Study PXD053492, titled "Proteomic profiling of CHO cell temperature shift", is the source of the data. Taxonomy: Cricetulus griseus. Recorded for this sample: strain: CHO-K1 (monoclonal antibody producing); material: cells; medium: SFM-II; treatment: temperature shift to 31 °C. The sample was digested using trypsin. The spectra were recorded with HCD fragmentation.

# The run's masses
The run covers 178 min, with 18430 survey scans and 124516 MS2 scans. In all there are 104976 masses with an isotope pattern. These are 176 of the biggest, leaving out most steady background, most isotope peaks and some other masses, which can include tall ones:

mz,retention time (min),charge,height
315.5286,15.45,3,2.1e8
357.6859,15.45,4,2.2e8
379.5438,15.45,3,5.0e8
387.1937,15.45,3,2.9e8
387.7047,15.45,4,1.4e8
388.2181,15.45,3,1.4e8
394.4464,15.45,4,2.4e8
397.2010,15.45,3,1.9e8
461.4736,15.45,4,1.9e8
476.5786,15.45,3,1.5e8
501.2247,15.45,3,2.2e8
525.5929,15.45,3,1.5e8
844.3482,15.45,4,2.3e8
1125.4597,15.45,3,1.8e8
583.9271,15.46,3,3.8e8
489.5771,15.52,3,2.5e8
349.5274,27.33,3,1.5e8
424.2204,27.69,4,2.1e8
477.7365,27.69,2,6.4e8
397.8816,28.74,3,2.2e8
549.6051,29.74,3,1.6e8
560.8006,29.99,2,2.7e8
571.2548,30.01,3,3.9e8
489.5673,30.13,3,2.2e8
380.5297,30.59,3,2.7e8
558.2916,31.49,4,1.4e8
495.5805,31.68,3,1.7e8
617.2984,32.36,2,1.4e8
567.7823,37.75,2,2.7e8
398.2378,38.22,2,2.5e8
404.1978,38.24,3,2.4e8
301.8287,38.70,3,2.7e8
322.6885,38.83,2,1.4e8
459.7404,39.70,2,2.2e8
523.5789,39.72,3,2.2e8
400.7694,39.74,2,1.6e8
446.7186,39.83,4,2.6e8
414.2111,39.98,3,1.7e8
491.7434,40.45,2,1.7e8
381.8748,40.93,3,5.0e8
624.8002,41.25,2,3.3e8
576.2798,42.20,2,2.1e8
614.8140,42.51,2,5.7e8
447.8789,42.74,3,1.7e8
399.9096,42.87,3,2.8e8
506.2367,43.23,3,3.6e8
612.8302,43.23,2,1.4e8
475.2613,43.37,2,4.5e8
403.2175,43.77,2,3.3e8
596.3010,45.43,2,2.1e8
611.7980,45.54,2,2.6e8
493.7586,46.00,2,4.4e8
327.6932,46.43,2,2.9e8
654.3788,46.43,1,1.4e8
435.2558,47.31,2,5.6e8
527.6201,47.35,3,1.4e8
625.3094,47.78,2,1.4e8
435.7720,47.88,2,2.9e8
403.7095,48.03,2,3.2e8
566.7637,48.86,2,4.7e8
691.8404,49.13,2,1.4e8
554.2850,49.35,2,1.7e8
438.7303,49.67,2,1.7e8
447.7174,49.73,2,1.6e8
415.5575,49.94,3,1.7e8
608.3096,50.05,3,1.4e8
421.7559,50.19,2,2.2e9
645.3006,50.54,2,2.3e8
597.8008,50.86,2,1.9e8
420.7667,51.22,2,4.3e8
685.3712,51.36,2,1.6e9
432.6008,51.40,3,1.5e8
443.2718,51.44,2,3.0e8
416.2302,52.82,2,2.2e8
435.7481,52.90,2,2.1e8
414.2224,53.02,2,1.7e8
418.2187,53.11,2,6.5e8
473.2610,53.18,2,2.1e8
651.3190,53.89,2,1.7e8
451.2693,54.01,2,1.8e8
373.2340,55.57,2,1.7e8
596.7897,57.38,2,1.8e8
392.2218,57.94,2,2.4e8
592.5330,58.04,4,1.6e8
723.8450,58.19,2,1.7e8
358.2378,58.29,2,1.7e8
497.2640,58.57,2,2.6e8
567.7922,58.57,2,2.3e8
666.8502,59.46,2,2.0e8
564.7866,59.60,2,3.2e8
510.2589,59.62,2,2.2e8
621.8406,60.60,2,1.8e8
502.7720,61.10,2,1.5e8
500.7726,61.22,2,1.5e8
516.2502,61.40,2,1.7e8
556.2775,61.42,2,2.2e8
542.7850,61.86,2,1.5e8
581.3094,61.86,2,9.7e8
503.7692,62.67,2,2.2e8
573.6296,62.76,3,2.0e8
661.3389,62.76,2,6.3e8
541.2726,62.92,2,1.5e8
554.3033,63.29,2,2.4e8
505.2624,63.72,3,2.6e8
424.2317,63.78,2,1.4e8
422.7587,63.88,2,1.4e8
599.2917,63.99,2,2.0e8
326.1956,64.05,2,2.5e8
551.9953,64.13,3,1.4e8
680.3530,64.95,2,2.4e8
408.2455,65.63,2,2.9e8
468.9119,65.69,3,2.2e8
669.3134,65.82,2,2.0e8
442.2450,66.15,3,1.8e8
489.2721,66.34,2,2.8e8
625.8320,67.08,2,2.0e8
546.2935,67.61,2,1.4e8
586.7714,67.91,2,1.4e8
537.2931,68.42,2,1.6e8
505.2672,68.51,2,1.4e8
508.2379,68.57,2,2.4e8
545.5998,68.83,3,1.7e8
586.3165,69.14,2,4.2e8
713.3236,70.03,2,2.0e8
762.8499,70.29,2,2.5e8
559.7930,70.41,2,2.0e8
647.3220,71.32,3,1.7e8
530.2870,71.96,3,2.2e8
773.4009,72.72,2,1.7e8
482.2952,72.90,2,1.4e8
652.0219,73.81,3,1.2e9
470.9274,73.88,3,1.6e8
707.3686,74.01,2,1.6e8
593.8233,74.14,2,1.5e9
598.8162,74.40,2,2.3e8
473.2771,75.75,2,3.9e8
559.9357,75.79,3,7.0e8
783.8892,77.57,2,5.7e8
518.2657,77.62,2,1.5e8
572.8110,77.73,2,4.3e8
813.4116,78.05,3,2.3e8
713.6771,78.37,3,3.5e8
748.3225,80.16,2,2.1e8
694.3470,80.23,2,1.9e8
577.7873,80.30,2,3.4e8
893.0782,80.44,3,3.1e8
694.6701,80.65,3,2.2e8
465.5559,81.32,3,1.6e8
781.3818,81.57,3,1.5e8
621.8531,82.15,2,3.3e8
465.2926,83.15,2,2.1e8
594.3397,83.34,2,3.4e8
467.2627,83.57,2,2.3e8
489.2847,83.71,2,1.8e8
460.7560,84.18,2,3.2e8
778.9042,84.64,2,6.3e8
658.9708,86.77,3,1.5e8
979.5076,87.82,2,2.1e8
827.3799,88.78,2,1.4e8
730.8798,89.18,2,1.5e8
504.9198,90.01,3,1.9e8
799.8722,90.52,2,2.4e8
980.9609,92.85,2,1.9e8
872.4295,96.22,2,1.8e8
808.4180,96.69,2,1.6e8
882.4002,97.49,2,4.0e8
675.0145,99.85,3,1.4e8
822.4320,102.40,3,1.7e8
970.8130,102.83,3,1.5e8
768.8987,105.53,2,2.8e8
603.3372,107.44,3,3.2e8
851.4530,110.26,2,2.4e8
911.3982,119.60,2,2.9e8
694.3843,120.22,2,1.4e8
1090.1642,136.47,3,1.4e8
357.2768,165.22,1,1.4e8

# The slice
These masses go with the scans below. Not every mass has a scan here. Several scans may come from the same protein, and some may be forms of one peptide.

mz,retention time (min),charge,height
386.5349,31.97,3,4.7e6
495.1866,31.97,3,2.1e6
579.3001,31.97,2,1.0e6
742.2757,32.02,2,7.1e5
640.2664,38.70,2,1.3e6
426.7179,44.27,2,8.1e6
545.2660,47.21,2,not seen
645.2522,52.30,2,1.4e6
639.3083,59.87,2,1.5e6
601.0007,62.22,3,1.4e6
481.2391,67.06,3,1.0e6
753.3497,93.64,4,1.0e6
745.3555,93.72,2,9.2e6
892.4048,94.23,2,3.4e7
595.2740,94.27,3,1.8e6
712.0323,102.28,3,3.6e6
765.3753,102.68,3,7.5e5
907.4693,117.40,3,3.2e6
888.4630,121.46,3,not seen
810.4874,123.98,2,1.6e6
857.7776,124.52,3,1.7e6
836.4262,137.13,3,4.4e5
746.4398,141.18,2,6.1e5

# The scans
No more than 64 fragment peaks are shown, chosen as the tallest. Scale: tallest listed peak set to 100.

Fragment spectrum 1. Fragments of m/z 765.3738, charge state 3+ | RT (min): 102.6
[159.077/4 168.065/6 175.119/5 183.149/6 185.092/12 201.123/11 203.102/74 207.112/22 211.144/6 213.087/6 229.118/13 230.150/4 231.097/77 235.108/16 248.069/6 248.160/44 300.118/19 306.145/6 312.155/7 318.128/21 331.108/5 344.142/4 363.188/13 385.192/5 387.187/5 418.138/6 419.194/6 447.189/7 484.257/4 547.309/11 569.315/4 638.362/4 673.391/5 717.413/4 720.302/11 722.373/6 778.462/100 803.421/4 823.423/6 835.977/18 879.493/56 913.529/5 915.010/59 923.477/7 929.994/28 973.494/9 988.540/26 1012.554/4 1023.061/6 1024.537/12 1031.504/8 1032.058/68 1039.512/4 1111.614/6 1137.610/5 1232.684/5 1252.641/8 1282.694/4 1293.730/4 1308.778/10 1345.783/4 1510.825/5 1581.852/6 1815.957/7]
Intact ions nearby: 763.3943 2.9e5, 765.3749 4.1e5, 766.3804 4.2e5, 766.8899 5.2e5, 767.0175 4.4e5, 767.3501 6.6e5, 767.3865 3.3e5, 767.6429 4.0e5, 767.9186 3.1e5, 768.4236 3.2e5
Match: C[Carbamidomethyl]STSPGPLELDLTGDLESFKK - 0.90
Assigned peaks:
ion	m/z
y5	638.362
y8 +GDL	923.477
y9 +T	1024.537
y10 +L	1137.610
y10^2	569.315
y11 +D	1252.641
y17^2	929.994
y18^2 +S	973.494
b2 +C[Carbamidomethyl]S	248.069
b3-18	331.108
b4-18	418.138

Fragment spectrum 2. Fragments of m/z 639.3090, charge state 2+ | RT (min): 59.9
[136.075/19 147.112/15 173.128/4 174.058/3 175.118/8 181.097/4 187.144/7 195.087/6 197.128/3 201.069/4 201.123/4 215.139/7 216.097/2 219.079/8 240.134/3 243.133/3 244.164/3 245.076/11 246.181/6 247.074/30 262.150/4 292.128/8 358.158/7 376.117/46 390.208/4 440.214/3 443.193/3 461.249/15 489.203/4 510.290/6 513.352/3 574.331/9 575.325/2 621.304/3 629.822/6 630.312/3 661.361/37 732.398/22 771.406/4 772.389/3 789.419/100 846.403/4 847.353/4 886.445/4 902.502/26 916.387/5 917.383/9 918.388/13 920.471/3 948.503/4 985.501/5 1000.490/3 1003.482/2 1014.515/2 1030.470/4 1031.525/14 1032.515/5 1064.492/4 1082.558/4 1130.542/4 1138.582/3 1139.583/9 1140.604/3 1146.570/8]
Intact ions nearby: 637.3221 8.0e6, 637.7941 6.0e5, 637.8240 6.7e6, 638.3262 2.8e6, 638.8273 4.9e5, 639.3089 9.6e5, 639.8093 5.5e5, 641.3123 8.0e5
Match: MDELGASIAQSR - 0.99
Assigned peaks:
ion	m/z
y1 +R	175.118
y2 +S	262.150
y3 +Q	390.208
y4 +A	461.249
y5 +I	574.331
y6 +S	661.361
y7 +A	732.398
y8 +G	789.419
y9 +L	902.502
y11 +DE	1146.570
b2 +MD	247.074
b3 +E	376.117
b4 +L	489.203
y8-18	771.406
y8-17	772.389
y10-17	1014.515
a2	219.079
internal SI-28	173.128
internal SI	201.123
internal EL-28	215.139
internal QS	216.097
internal EL	243.133
internal DE	245.076
internal DEL	358.158

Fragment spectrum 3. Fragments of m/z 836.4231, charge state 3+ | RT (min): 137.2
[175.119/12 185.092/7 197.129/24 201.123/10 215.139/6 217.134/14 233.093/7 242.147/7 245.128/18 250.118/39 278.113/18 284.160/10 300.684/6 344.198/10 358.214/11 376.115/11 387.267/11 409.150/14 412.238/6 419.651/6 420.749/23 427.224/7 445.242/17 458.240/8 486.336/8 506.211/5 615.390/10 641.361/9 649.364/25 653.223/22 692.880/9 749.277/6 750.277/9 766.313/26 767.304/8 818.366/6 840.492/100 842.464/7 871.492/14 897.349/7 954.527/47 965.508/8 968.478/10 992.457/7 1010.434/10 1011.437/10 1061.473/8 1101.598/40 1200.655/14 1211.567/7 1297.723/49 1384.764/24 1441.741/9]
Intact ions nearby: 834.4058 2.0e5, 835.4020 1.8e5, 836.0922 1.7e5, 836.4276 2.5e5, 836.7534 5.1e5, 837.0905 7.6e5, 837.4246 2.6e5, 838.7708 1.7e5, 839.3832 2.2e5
Match: NYMEDIPFLSPVFNPQEVLVR - 0.99
Assigned peaks:
ion	m/z
y1 +R	175.119
y3 +LV	387.267
y4 +V	486.336
y5 +E	615.390
y7 +PQ	840.492
y7^2	420.749
y8 +N	954.527
y9 +F	1101.598
y10 +V	1200.655
y11 +P	1297.723
y11^2	649.364
y12 +S	1384.764
y12^2	692.880
y15^2 +PFL	871.492
b2 +NY	278.113
b3 +M	409.150
b5 +ED	653.223
b6 +I	766.313
b8 +PF	1010.434
y7-17^2	412.238
b6-17	749.277
a2	250.118
internal SP	185.092
internal PV	197.129
internal LS	201.123
internal PF-28	217.134
internal PF	245.128
internal SPV	284.160
internal PVF	344.198
internal IPF	358.214
internal MED	376.115
internal PFLS	445.242
internal PVFN	458.240
internal PFLSPV	641.361
b8 isotope	1011.437

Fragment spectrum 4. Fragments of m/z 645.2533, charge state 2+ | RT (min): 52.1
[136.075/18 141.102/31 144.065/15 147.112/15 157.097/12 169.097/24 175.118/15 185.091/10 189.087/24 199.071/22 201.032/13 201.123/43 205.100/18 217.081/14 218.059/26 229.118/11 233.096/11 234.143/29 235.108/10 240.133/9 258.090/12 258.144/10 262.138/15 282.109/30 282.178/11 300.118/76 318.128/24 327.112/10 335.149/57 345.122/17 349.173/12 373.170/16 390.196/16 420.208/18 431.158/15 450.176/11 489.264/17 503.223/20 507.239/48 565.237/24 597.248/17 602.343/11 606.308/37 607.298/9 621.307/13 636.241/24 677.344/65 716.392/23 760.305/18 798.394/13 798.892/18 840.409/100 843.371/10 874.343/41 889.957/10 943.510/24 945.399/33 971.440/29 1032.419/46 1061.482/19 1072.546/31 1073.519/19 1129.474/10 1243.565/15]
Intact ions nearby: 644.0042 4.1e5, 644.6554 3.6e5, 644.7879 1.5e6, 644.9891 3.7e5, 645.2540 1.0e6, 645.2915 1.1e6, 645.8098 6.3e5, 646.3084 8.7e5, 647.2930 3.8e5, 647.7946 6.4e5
Match: C[Carbamidomethyl]PSANYFDC[Carbamidomethyl]R - 0.99
Assigned peaks:
ion	m/z
y1 +R	175.118
y2 +C[Carbamidomethyl]	335.149
y3 +D	450.176
y4 +F	597.248
y5 +Y	760.305
y6 +N	874.343
y7 +A	945.399
y8 +S	1032.419
y9 +P	1129.474
y9^2	565.237
b2 +C[Carbamidomethyl]P	258.090
b3 +S	345.122
y2-17	318.128
b3-18	327.112
parent-18^2	636.241
imm(Y)	136.075

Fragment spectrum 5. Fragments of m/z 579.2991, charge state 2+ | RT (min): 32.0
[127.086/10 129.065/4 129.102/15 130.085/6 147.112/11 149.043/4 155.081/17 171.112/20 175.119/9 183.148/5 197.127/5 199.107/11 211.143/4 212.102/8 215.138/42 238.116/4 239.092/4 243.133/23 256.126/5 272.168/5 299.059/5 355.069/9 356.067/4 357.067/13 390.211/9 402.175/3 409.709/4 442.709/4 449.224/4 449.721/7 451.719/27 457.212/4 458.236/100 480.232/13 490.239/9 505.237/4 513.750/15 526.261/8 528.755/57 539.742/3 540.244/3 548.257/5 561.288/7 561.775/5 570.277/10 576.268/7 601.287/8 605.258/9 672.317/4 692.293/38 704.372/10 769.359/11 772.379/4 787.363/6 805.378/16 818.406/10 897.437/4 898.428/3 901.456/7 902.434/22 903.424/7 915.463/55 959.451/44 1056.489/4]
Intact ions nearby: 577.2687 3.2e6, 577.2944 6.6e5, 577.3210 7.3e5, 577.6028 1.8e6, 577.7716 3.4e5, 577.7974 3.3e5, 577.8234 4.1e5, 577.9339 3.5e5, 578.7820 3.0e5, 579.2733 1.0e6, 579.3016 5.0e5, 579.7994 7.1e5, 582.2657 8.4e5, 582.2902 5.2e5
Match: LEPNKADGWK - 0.99
Assigned peaks:
ion	m/z
y1 +K	147.112
y3 +GW	390.211
y4 +D	505.237
y5 +A	576.268
y6 +K	704.372
y7 +N	818.406
y7^2	409.709
y8 +P	915.463
y8^2	458.236
b2 +LE	243.133
y1-18	129.102
y1-17	130.085
y8-17	898.428
y8-18^2	449.224
y8-17^2	449.721
y9-18^2	513.750
a2	215.138
internal PNKAD	526.261
Probable second peptide in the scan: TPGPLSDNNSR (2+), giving y1 175.119, b2 199.107, b3 256.126, y5 605.258, y6 692.293, y7 805.378, y9 959.451

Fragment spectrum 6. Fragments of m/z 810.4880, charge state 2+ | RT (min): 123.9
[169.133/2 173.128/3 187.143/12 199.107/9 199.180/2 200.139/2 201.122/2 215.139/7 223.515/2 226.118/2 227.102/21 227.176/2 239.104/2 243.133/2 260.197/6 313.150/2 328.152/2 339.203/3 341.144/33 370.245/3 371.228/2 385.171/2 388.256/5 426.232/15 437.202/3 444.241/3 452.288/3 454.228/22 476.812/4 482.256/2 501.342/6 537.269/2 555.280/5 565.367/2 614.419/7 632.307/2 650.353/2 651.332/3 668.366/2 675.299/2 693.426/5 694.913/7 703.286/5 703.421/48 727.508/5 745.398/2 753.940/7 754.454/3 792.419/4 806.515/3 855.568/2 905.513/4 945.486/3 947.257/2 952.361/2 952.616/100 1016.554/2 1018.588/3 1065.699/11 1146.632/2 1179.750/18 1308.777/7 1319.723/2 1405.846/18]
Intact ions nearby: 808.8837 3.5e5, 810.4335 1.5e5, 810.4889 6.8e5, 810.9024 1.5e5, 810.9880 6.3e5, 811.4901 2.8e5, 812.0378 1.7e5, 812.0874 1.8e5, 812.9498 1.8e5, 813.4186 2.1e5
Match: ITPENLPQILLQLK - 0.99
Assigned peaks:
ion	m/z
y2 +LK	260.197
y3 +Q	388.256
y4 +L	501.342
y5 +L	614.419
y6 +I	727.508
y7 +Q	855.568
y8 +P	952.616
y8^2	476.812
y9 +L	1065.699
y10 +N	1179.750
y11 +E	1308.777
y12 +P	1405.846
y12^2	703.421
y13^2 +T	753.940
b2 +IT	215.139
b5 +PEN	555.280
b6 +L	668.366
y3-18	370.245
y3-17	371.228
y12-17^2	694.913
b5-18	537.269
b6-18	650.353
b6-17	651.332
a2	187.143
internal TP	199.107
internal IL-28	199.180
internal PQ	226.118
internal PE	227.102
internal IL	227.176
internal TPE	328.152
internal LPQ	339.203
internal PEN	341.144
internal LPQI	452.288
internal PENL	454.228
internal PQILL	565.367
internal PQILLQ	693.426

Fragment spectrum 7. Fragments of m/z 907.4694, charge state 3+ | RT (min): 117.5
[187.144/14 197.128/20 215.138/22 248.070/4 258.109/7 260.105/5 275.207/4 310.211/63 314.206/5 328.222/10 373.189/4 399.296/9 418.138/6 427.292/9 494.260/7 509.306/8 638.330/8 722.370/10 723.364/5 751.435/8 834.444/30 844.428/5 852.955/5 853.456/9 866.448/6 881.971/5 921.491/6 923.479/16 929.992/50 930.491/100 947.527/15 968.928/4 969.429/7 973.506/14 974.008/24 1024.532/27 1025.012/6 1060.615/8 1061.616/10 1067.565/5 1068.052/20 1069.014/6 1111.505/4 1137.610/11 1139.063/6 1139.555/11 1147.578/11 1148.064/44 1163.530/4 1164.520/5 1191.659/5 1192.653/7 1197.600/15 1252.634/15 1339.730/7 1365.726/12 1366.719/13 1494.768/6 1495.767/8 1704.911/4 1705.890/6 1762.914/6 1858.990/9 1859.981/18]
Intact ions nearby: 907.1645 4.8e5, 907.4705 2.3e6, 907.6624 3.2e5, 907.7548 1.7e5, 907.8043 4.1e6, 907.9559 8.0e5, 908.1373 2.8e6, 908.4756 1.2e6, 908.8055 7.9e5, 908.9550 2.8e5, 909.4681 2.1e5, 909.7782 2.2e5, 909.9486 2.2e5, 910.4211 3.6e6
Against scan 1, this peptide measures about 426.29 Da heavier. The peaks in common include that scan's y8, y9, y10, y11, y17^2 and y18^2.
Match: LTLVC[Carbamidomethyl]STSPGPLELDLTGDLESFKK - 0.99
Assigned peaks:
ion	m/z
y2 +KK	275.207
y4 +SF	509.306
y6 +LE	751.435
y7 +D	866.448
y8 +G	923.479
y9 +T	1024.532
y10 +L	1137.610
y11 +D	1252.634
y12 +L	1365.726
y13 +E	1494.768
y15 +PL	1704.911
y15^2	852.955
y17 +PG	1858.990
y17^2	929.992
y18^2 +S	973.506
y20^2 +ST	1067.565
y21^2 +C[Carbamidomethyl]	1147.578
b2 +LT	215.138
b3 +L	328.222
b4 +V	427.292
y17-17^2	921.491
y21-17^2	1139.063
b2-18	197.128
b3-18	310.211
b8-18	844.428
a2	187.144
a4	399.296
internal C[Carbamidomethyl]S	248.070
internal VC[Carbamidomethyl]	260.105
internal TLV	314.206
internal LVC[Carbamidomethyl]	373.189
internal PGPLE	494.260
y15^2 isotope	853.456
y17^2 isotope	930.491
y18^2 isotope	974.008
y21-17^2 isotope	1139.555
y12 isotope	1366.719
y13 isotope	1495.767
y17 isotope	1859.981

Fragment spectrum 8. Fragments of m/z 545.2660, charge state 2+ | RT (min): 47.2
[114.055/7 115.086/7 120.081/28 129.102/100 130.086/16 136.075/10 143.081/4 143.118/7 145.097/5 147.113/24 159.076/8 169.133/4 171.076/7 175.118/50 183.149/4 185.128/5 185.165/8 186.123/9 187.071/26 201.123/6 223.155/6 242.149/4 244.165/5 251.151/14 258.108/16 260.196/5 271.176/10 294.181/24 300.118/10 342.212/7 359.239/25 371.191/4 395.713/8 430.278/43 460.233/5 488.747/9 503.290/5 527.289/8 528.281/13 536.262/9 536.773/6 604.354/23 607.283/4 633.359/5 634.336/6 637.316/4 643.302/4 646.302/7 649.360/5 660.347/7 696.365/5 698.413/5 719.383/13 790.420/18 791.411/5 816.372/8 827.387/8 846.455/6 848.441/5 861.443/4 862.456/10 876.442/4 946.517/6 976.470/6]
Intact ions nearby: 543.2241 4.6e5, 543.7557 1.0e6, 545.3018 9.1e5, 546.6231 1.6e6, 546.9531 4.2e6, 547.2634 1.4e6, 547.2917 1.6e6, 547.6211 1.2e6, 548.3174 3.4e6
Match: [Acetyl]-AGEADGPFKR - 0.99
Assigned peaks:
ion	m/z
y1 +R	175.118
y5	604.354
y6 +D	719.383
y7 +A	790.420
y7^2	395.713
y8^2 +E	460.233
y9^2 +G	488.747
b1 +[Acetyl]-A	114.055
b2 +G	171.076
b3 +E	300.118
a2	143.081
parent-18^2	536.262
internal GEA	258.108
imm(F)	120.081

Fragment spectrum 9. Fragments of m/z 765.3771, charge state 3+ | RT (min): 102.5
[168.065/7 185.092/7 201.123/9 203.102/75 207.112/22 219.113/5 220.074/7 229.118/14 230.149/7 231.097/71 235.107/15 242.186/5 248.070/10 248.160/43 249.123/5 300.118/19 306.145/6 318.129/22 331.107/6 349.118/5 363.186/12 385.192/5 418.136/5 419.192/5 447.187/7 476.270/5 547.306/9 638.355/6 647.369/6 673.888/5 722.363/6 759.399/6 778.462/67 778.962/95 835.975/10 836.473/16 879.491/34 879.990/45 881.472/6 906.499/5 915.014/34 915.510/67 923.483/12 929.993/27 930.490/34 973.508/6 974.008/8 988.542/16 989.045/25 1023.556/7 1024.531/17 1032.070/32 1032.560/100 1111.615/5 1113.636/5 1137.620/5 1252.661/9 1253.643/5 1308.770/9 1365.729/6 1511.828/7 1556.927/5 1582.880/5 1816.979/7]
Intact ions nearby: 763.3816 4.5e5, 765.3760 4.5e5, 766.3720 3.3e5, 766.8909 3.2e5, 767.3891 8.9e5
The same precursor as scan 1 and at about the same time. Shared peaks include scan 1's b2, y5, y8, y9, y10, y17^2 and y18^2.
Match: C[Carbamidomethyl]STSPGPLELDLTGDLESFKK - 0.90
Assigned peaks:
ion	m/z
y5	638.355
y8 +GDL	923.483
y9 +T	1024.531
y10 +L	1137.620
y12 +LD	1365.729
y16^2	881.472
y17^2 +P	929.993
y18^2 +S	973.508
b2 +C[Carbamidomethyl]S	248.070
b3 +T	349.118
b3-18	331.107
b4-18	418.136
a2	220.074
y17^2 isotope	930.490
y18^2 isotope	974.008

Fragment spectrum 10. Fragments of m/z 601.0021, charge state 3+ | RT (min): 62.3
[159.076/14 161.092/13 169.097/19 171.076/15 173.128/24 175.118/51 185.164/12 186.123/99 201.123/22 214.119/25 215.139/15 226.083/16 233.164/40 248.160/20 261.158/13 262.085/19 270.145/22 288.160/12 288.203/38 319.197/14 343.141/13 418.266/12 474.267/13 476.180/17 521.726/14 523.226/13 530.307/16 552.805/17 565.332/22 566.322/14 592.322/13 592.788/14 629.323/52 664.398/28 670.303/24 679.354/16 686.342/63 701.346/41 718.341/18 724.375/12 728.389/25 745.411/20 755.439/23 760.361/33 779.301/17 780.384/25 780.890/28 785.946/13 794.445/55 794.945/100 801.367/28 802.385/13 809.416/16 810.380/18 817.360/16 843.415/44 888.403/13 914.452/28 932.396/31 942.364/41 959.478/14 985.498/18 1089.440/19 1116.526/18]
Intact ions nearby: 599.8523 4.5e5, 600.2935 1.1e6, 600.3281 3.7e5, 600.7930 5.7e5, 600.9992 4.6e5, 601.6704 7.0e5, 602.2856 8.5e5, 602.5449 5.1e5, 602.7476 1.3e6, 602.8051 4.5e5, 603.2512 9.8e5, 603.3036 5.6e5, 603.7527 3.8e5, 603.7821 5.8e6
Match: NVVRPQDQTVVFVATK - 0.90
Assigned peaks:
ion	m/z
y2 +TK	248.160
y3 +A	319.197
y4 +V	418.266
y5 +F	565.332
y6 +V	664.398
y14^2	794.445
b2 +NV	214.119
b7	809.416
y4-17^2	201.123
a2	186.123
y14^2 isotope	794.945

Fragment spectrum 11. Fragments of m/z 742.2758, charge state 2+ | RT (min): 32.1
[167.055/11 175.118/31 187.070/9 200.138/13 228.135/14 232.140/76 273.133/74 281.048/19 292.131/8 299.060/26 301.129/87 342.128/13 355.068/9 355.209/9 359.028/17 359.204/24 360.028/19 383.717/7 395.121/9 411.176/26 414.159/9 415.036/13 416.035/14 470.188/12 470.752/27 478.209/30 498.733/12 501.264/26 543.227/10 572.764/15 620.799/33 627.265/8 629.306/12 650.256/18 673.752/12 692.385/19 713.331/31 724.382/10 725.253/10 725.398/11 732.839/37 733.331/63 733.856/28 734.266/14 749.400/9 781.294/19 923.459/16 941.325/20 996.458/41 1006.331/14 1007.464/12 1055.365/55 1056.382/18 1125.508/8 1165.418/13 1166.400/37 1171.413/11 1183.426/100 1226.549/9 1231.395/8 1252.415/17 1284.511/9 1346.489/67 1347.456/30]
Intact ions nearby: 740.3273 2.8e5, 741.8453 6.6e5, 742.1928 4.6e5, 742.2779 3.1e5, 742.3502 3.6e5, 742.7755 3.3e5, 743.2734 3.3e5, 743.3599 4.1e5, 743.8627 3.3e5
Match: HYQNC[Carbamidomethyl]MGDMDGR - 0.99
Assigned peaks:
ion	m/z
y1 +R	175.118
y2 +G	232.140
y4 +MD	478.209
y6 +GD	650.256
y7 +M	781.294
y8 +C[Carbamidomethyl]	941.325
y9 +N	1055.365
y10 +Q	1183.426
y11 +Y	1346.489
y11^2	673.752
b2 +HY	301.129
b4 +QN	543.227
b10	1252.415
y10-18	1165.418
y10-17	1166.400
b3-18	411.176
a2	273.133
internal YQ	292.131

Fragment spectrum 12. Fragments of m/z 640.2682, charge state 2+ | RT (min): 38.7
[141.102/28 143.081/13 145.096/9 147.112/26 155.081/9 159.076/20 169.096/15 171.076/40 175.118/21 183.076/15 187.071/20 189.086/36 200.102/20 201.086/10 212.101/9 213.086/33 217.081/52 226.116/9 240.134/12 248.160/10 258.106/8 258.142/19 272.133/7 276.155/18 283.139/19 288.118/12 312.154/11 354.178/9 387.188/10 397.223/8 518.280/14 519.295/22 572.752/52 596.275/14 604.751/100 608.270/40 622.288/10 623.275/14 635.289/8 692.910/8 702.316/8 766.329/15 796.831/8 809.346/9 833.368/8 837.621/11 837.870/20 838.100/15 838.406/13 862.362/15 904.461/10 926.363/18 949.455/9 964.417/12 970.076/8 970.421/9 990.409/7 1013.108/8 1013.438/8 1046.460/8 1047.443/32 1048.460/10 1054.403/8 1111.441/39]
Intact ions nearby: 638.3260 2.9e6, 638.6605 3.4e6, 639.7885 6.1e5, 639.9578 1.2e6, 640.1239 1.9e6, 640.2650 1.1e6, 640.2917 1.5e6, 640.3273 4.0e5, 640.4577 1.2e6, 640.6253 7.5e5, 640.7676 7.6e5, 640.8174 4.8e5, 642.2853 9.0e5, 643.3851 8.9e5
Match: APGGAC[Carbamidomethyl]MQNAM[Oxidation]R - 0.90 / APGGAC[Carbamidomethyl]M[Oxidation]QNAMR - 0.05
Assigned peaks (top candidate):
ion	m/z
y1 +R	175.118
y5	635.289
y6 +M	766.329
y7 +C[Carbamidomethyl]	926.363
y10 +GGA	1111.441
y11^2 +P	604.751
b2 +AP	169.096
b3 +G	226.116
b4 +G	283.139
b5 +A	354.178
y7-64	862.362
y10-64	1047.443
y11-64^2	572.752
a2	141.102
parent-64^2	608.270
internal PGG	212.101

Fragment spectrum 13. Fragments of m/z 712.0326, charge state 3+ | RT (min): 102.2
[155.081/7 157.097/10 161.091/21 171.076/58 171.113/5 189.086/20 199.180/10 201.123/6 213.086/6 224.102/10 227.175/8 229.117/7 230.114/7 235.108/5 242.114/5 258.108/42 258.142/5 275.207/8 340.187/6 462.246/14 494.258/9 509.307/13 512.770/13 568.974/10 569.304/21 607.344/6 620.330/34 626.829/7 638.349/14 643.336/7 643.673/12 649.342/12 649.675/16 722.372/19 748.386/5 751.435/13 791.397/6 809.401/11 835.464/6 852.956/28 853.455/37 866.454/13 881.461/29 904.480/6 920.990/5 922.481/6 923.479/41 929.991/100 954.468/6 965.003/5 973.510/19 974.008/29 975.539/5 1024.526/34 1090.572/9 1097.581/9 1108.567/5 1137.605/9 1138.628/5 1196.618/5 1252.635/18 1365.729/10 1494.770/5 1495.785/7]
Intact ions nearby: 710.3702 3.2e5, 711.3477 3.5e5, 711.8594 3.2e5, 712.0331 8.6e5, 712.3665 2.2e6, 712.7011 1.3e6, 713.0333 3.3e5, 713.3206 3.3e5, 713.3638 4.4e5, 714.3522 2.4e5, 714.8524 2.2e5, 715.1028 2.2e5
Compared with scan 1, the neutral mass is about 160.02 Da lighter. The peaks in common include scan 1's y5, y8, y9, y10, y10^2, y11, y17^2 and y18^2.
Match: STSPGPLELDLTGDLESFKK - 0.99
Assigned peaks:
ion	m/z
y2 +KK	275.207
y4 +SF	509.307
y5 +E	638.349
y6 +L	751.435
y7 +D	866.454
y8 +G	923.479
y8^2	462.246
y9 +T	1024.526
y9^2	512.770
y10 +L	1137.605
y10^2	569.304
y11 +D	1252.635
y11^2	626.829
y12 +L	1365.729
y13 +E	1494.770
y15^2 +PL	852.956
y16^2 +G	881.461
y17^2 +P	929.991
y18^2 +S	973.510
y18^3	649.342
b2 +ST	189.086
y5-18	620.330
y17-18^2	920.990
y18-17^2	965.003
b2-18	171.076
b3-18	258.108
a2	161.091
internal PG	155.081
internal LD-28	201.123
internal SPG-18	224.102
internal LD	229.117
internal SF	235.108
internal SPG	242.114
internal PLE	340.187
internal PGPLE	494.258
internal PGPLEL	607.344
y18^3 isotope	649.675
y15^2 isotope	853.455
y18^2 isotope	974.008
y13 isotope	1495.785

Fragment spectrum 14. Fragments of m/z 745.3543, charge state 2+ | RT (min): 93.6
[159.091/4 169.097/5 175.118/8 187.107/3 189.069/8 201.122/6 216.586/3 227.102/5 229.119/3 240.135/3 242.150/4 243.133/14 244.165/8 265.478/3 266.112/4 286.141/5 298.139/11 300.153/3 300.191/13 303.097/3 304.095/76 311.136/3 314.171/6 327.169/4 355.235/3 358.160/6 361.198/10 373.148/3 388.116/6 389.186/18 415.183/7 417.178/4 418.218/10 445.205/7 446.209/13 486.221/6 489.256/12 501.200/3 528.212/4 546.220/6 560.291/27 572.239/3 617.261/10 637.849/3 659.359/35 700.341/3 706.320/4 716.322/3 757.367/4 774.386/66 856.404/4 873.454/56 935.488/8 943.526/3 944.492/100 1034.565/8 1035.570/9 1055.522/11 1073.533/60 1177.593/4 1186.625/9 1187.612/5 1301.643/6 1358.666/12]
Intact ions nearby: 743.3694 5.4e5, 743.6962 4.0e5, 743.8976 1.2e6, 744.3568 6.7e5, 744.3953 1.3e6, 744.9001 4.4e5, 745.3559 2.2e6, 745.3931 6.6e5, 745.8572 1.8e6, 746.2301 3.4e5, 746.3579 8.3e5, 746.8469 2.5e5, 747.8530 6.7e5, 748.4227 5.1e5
Match: MGDLEAVDVAQWR - 0.99
Assigned peaks:
ion	m/z
y1 +R	175.118
y2 +W	361.198
y3 +Q	489.256
y4 +A	560.291
y5 +V	659.359
y6 +D	774.386
y7 +V	873.454
y8 +A	944.492
y9 +E	1073.533
y10 +L	1186.625
y11 +D	1301.643
y12 +G	1358.666
b2 +MG	189.069
b3 +D	304.095
b4 +L	417.178
b5 +E	546.220
b6 +A	617.261
b7 +V	716.322
y6-17	757.367
y9-18	1055.522
b5-18	528.212
a4	389.186
internal DL-28	201.122
internal DL	229.119
internal LE	243.133
internal GDL	286.141
internal EAV	300.153
internal LEA	314.171
internal DLE	358.160
internal GDLE	415.183
imm(W)	159.091

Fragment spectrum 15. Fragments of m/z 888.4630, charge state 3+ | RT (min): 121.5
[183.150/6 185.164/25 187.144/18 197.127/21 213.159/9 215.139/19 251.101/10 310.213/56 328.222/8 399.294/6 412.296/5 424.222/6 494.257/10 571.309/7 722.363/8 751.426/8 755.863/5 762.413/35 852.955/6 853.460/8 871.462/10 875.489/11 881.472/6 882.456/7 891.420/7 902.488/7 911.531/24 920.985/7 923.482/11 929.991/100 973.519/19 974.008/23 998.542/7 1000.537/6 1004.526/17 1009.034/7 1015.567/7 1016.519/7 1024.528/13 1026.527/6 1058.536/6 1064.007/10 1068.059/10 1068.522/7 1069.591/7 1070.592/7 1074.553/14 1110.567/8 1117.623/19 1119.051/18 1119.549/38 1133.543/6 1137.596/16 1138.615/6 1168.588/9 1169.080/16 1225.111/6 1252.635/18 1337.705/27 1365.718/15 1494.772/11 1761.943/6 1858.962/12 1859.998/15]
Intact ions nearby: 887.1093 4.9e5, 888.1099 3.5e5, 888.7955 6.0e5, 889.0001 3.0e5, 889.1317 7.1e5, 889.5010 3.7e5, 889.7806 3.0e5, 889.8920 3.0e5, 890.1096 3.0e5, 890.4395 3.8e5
Against scan 7, this peptide measures about 57.02 Da lighter. Shared peaks include that scan's y10, y11, y12, y13, y15^2, y17, y17^2 and y18^2. Moved by the same mass, divided by the ion's charge: scan 7's y21^2 to 1119.051.
Match: LTLVCSTSPGPLELDLTGDLESFKK - 0.99
Assigned peaks:
ion	m/z
y6	751.426
y8 +GD	923.482
y9 +T	1024.528
y10 +L	1137.596
y11 +D	1252.635
y12 +L	1365.718
y13 +E	1494.772
y15^2 +PL	852.955
y16 +G	1761.943
y16^2	881.472
y17 +P	1858.962
y17^2	929.991
y18^2 +S	973.519
y21^2 +CST	1119.051
y22^2 +V	1168.588
y23^2 +L	1225.111
b2 +LT	215.139
b3 +L	328.222
y17-18^2	920.985
y20-18^2	1058.536
b2-18	197.127
b3-18	310.213
a2	187.144
parent-18^3	882.456
internal LV-28	185.164
internal LV	213.159
internal PGPLE	494.257
y15^2 isotope	853.460
y21^2 isotope	1119.549
y22^2 isotope	1169.080

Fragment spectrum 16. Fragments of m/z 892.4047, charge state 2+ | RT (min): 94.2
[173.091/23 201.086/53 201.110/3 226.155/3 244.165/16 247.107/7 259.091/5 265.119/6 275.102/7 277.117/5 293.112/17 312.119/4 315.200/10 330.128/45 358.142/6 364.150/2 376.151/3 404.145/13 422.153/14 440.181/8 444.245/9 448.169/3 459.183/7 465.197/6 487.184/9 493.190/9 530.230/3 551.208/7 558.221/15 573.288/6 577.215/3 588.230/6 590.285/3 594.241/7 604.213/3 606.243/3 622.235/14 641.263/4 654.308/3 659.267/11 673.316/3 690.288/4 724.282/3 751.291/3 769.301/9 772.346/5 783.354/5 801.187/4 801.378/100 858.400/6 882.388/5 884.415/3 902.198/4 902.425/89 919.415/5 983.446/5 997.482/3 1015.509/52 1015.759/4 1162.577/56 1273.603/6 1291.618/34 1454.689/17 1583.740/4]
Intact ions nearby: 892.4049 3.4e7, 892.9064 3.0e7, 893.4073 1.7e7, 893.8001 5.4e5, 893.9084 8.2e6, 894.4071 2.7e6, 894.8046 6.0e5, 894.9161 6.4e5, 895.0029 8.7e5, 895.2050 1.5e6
Match: AEEYEFLTPMEEAPK - 0.99
Assigned peaks:
ion	m/z
y2 +PK	244.165
y3 +A	315.200
y4 +E	444.245
y5 +E	573.288
y7 +PM	801.378
y8 +T	902.425
y9 +L	1015.509
y10 +F	1162.577
y11 +E	1291.618
y12 +Y	1454.689
b2 +AE	201.086
b3 +E	330.128
b4 +Y	493.190
b5 +E	622.235
b6 +F	769.301
b7 +L	882.388
y2-18	226.155
y8-18	884.415
y11-18	1273.603
y13-18^2	783.354
b3-18	312.119
b6-18	751.291
a2	173.091
a4	465.197
a5	594.241
internal EE	259.091
internal EY-28	265.119
internal EY-18	275.102
internal EF	277.117
internal EY	293.112
internal PME	358.142
internal EEY-18	404.145
internal EEY	422.153
internal YEF	440.181
internal PMEE	487.184
internal PMEEA	558.221

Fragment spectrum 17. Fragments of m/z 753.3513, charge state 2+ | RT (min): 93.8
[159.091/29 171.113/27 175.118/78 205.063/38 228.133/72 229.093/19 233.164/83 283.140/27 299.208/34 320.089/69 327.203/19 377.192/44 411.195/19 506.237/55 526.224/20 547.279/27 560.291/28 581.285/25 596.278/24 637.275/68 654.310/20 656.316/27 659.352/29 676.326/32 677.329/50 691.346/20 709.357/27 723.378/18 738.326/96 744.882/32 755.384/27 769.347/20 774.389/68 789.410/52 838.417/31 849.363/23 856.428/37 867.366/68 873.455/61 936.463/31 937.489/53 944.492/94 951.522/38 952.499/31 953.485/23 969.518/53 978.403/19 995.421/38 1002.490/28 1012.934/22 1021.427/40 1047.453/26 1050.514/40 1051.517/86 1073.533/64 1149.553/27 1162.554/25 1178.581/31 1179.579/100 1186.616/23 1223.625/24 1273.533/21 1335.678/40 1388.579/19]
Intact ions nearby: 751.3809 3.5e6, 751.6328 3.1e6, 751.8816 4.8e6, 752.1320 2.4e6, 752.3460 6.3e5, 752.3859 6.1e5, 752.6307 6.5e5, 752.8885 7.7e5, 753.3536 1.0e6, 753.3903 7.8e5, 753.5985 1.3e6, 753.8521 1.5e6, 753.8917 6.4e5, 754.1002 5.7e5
Compared with scan 14, the neutral mass is about 15.99 Da heavier. Shared peaks include scan 14's y1, y4, y6, y7, y8, y9 and y10. Moved by the same mass: scan 14's b2 to 205.063, b3 to 320.089.
Match: M[Oxidation]GDLEAVDVAQWR - 0.99
Assigned peaks:
ion	m/z
y1 +R	175.118
y4 +AQW	560.291
y6 +DV	774.389
y7 +V	873.455
y8 +A	944.492
y9 +E	1073.533
y10 +L	1186.616
b2 +M[Oxidation]G	205.063
b3 +D	320.089
y7-17	856.428
imm(W)	159.091
Probable second peptide in the scan: FLSNGHVTIPGQQDKDMFQETMEAMR (4+), giving y3 377.192, y4 506.237, y5 637.275, b6 656.316, y6 738.326, b7 755.384, y7 867.366, b9 969.518, y8 995.421, y10 1273.533

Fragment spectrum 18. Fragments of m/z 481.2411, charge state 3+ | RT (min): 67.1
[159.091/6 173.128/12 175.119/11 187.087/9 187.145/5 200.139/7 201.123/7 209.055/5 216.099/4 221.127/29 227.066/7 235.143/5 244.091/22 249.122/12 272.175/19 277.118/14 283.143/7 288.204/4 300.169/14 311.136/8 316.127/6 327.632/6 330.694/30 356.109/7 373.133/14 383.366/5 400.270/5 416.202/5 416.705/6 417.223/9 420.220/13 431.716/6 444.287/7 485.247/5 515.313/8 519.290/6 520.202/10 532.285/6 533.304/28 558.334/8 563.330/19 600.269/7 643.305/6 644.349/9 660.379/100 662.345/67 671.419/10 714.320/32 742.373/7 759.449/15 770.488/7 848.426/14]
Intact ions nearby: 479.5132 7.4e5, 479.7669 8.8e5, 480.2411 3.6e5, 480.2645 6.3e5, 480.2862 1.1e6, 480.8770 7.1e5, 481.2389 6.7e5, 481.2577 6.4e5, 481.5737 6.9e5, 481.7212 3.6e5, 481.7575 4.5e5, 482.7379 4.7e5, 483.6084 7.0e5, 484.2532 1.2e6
Match: DQEFYVPYRPK - 0.99
Assigned peaks:
ion	m/z
y3 +RPK	400.270
y4 +Y	563.330
y5 +P	660.379
y5^2	330.694
y6 +V	759.449
b2 +DQ	244.091
b3 +E	373.133
b4 +F	520.202
b2-17	227.066
b3-17	356.109
a2	216.099
internal PYR	417.223
Probable second peptide in the scan: LWEISTGR (2+), giving y1 175.119, b2 300.169, y4 420.220, y5 533.304, y6 662.345, y7 848.426

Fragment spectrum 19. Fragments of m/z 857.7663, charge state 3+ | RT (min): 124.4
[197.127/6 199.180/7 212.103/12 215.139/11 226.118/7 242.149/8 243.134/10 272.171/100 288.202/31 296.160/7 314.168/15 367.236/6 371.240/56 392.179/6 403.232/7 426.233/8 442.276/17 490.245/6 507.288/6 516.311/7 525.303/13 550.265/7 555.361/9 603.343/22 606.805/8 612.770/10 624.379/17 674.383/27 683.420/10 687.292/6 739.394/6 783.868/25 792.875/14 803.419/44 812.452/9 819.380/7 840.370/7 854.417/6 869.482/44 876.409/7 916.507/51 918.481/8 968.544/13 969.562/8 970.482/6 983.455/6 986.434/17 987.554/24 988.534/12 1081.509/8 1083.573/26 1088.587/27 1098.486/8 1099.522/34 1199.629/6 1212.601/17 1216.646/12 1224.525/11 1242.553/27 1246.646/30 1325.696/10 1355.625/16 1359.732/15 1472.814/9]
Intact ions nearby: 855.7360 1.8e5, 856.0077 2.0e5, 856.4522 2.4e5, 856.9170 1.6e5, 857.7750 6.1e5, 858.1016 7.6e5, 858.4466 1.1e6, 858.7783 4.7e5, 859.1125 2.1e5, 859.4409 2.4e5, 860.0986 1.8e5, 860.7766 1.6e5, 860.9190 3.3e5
Match: VPQTVVDDEDSGLQTALEASLDLR - 0.99
Assigned peaks:
ion	m/z
y2 +LR	288.202
y3 +D	403.232
y4 +L	516.311
y5 +S	603.343
y6 +A	674.383
y7 +E	803.419
y8 +L	916.507
y9 +A	987.554
y10 +T	1088.587
y11 +Q	1216.646
b2 +VP	197.127
b4 +QT	426.233
b5 +V	525.303
b6 +V	624.379
b7 +D	739.394
b8 +D	854.417
b9 +E	983.455
b10 +D	1098.486
b12 +SG	1242.553
b13 +L	1355.625
y11-17	1199.629
b5-18	507.288
b12-18	1224.525
internal VVD	314.168

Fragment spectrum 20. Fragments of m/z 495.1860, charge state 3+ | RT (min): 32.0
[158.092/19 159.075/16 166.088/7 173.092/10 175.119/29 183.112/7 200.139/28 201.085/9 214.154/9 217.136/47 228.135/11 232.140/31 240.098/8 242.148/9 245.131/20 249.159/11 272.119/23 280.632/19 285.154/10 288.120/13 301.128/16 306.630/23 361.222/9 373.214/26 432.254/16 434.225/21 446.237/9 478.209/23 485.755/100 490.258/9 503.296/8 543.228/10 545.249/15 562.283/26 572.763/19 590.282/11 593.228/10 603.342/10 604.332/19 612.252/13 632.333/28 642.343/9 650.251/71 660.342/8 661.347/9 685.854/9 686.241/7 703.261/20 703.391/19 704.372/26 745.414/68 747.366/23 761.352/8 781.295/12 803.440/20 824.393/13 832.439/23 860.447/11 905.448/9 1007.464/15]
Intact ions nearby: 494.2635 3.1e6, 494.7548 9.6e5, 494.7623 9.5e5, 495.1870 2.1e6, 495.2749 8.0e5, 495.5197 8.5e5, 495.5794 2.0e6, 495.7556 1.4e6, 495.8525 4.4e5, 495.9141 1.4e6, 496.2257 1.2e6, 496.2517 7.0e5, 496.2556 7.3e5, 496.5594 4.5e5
The same neutral mass as scan 11, at another charge and at about the same time. The peaks in common include scan 11's b2, b4, y1, y2, y4, y6 and y7.
Match: HYQNC[Carbamidomethyl]MGDMDGR - 0.99
Assigned peaks:
ion	m/z
y1 +R	175.119
y2 +G	232.140
y4 +MD	478.209
y5 +D	593.228
y6 +G	650.251
y7 +M	781.295
b2 +HY	301.128
b4 +QN	543.228
b4^2	272.119
b5 +C[Carbamidomethyl]	703.261
y1-17	158.092
y5-18^2	288.120
b5-17	686.241

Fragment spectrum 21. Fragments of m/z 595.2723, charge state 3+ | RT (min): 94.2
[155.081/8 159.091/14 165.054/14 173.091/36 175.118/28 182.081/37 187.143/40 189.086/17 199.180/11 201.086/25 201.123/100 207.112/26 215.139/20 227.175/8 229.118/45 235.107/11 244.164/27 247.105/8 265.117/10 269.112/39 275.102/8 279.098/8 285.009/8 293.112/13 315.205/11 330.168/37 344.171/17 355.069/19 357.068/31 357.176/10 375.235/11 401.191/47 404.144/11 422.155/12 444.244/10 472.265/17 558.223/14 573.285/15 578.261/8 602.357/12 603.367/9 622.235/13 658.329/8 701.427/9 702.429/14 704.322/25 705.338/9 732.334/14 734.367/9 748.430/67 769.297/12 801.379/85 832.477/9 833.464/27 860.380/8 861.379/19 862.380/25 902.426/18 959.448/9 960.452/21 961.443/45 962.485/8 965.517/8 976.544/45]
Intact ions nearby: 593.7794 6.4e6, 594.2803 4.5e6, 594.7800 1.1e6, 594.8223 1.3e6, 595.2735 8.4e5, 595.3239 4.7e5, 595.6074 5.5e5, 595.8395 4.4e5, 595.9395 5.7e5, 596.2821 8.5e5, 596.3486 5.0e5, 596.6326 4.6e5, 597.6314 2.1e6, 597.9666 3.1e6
The same neutral mass as scan 16, at another charge and at about the same time. The peaks in common include that scan's b5, b6, y2, y3, y4, y5, y7 and y8.
Match: AEEYEFLTPMEEAPK - 0.99
Assigned peaks:
ion	m/z
y2 +PK	244.164
y3 +A	315.205
y4 +E	444.244
y5 +E	573.285
y6 +M	704.322
y7 +P	801.379
y7^2	401.191
y8 +T	902.426
b2 +AE	201.086
b5 +EYE	622.235
b6 +F	769.297
a2	173.091
internal EEY-18	404.144
internal EEY	422.155
internal PMEEA	558.223
Probable second peptide in the scan: DLQMVNISLR (2+), giving y1 175.118, b2 229.118, b3 357.176, y3 375.235, y5 602.357, y6 701.427

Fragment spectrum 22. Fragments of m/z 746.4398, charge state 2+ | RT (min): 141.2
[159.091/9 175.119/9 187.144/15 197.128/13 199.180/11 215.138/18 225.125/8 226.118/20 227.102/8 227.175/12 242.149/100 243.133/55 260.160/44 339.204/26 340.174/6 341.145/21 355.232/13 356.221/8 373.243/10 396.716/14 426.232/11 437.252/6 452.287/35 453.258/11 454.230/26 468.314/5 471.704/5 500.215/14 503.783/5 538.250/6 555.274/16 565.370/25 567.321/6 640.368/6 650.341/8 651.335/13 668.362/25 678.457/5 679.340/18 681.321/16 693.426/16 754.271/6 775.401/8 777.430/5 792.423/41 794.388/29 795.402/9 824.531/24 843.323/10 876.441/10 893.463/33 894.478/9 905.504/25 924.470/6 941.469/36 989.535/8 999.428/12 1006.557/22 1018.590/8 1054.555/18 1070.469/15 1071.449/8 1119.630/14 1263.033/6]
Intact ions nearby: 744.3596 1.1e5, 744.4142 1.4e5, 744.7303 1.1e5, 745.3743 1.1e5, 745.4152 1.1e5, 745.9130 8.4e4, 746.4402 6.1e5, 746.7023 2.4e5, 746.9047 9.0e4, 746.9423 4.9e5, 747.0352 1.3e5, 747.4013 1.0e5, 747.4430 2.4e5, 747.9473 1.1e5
Relative to scan 6, this peptide measures about 128.10 Da lighter. Recurring here: that scan's b2, b5 and b6. Shifted by that mass: that scan's y3 to 260.160 (y2 here), y4 to 373.243 (y3 here), y8 to 824.531 (y7 here).
Match: ITPENLPQILLQL - 0.99
Assigned peaks:
ion	m/z
y2 +QL	260.160
y3 +L	373.243
y7	824.531
b2 +IT	215.138
b5 +PEN	555.274
b6 +L	668.362
b8 +PQ	893.463
b9 +I	1006.557
b10 +L	1119.630
y2-18	242.149
y2-17	243.133
y3-18	355.232
y3-17	356.221
y4-18	468.314
b2-18	197.128
b5-17	538.250
b6-18	650.341
b6-17	651.335
b8-17	876.441
b9-17	989.535
a2	187.144
a6	640.368
internal LPQ	339.204
internal PEN	341.145
internal LPQI	452.287
internal PENL	454.230
internal PQILL	565.370
internal PENLPQ	679.340
internal PQILLQ	693.426

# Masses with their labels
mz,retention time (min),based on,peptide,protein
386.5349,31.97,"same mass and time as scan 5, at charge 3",LEPNKADGWK,Adprh
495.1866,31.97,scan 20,HYQNC[Carbamidomethyl]MGDMDGR,Adprh
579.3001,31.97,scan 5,LEPNKADGWK,Adprh
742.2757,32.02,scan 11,HYQNC[Carbamidomethyl]MGDMDGR,Adprh
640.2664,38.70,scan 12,APGGAC[Carbamidomethyl]MQNAM[Oxidation]R (site uncertain),Adprh
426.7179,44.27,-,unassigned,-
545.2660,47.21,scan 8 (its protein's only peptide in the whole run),[Acetyl]-AGEADGPFKR,MPDU1 (rests on one peptide)
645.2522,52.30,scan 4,C[Carbamidomethyl]PSANYFDC[Carbamidomethyl]R,Psma1
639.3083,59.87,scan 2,MDELGASIAQSR,Trim47
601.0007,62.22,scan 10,NVVRPQDQTVVFVATK,Ddx54
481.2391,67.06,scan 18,DQEFYVPYRPK,Ddx54
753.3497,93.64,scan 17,M[Oxidation]GDLEAVDVAQWR,Adprh
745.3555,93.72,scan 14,MGDLEAVDVAQWR,Adprh
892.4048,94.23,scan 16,AEEYEFLTPMEEAPK,Arhgdia
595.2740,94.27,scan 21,AEEYEFLTPMEEAPK,Arhgdia
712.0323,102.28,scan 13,STSPGPLELDLTGDLESFKK,Arhgdia
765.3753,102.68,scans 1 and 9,C[Carbamidomethyl]STSPGPLELDLTGDLESFKK,Arhgdia
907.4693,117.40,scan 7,LTLVC[Carbamidomethyl]STSPGPLELDLTGDLESFKK,Arhgdia
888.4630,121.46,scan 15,LTLVCSTSPGPLELDLTGDLESFKK,Arhgdia
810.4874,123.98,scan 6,ITPENLPQILLQLK,Matr3
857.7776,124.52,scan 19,VPQTVVDDEDSGLQTALEASLDLR,Ddx54
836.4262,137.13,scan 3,NYMEDIPFLSPVFNPQEVLVR,Acp6
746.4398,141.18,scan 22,ITPENLPQILLQL,Matr3

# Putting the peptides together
- Scans 1, 7, 9, 13, 15, 16 and 21: 4 peptides of Rho GDP-dissociation inhibitor 1 (Arhgdia, G3GXB0). These scans cover residues 75-99 and 153-167 of its 204 residues.
- Scans 5, 11, 12, 14, 17 and 20: 4 peptides of ADP-ribosylhydrolase ARH1 (Adprh, A0A3L7HTA8). These scans cover residues 45-57 and 91-124 of its 362 residues.
- Scans 6 and 22: 2 peptides of Matrin-3 (Matr3, A0A8C2MN99). These scans cover residues 133-146 of its 847 residues.
- Scans 10, 18 and 19: 3 peptides of ATP-dependent RNA helicase DDX54 (Ddx54, A0A9J7FYM8). These scans cover residues 332-347, 482-505 and 669-679 of its 877 residues.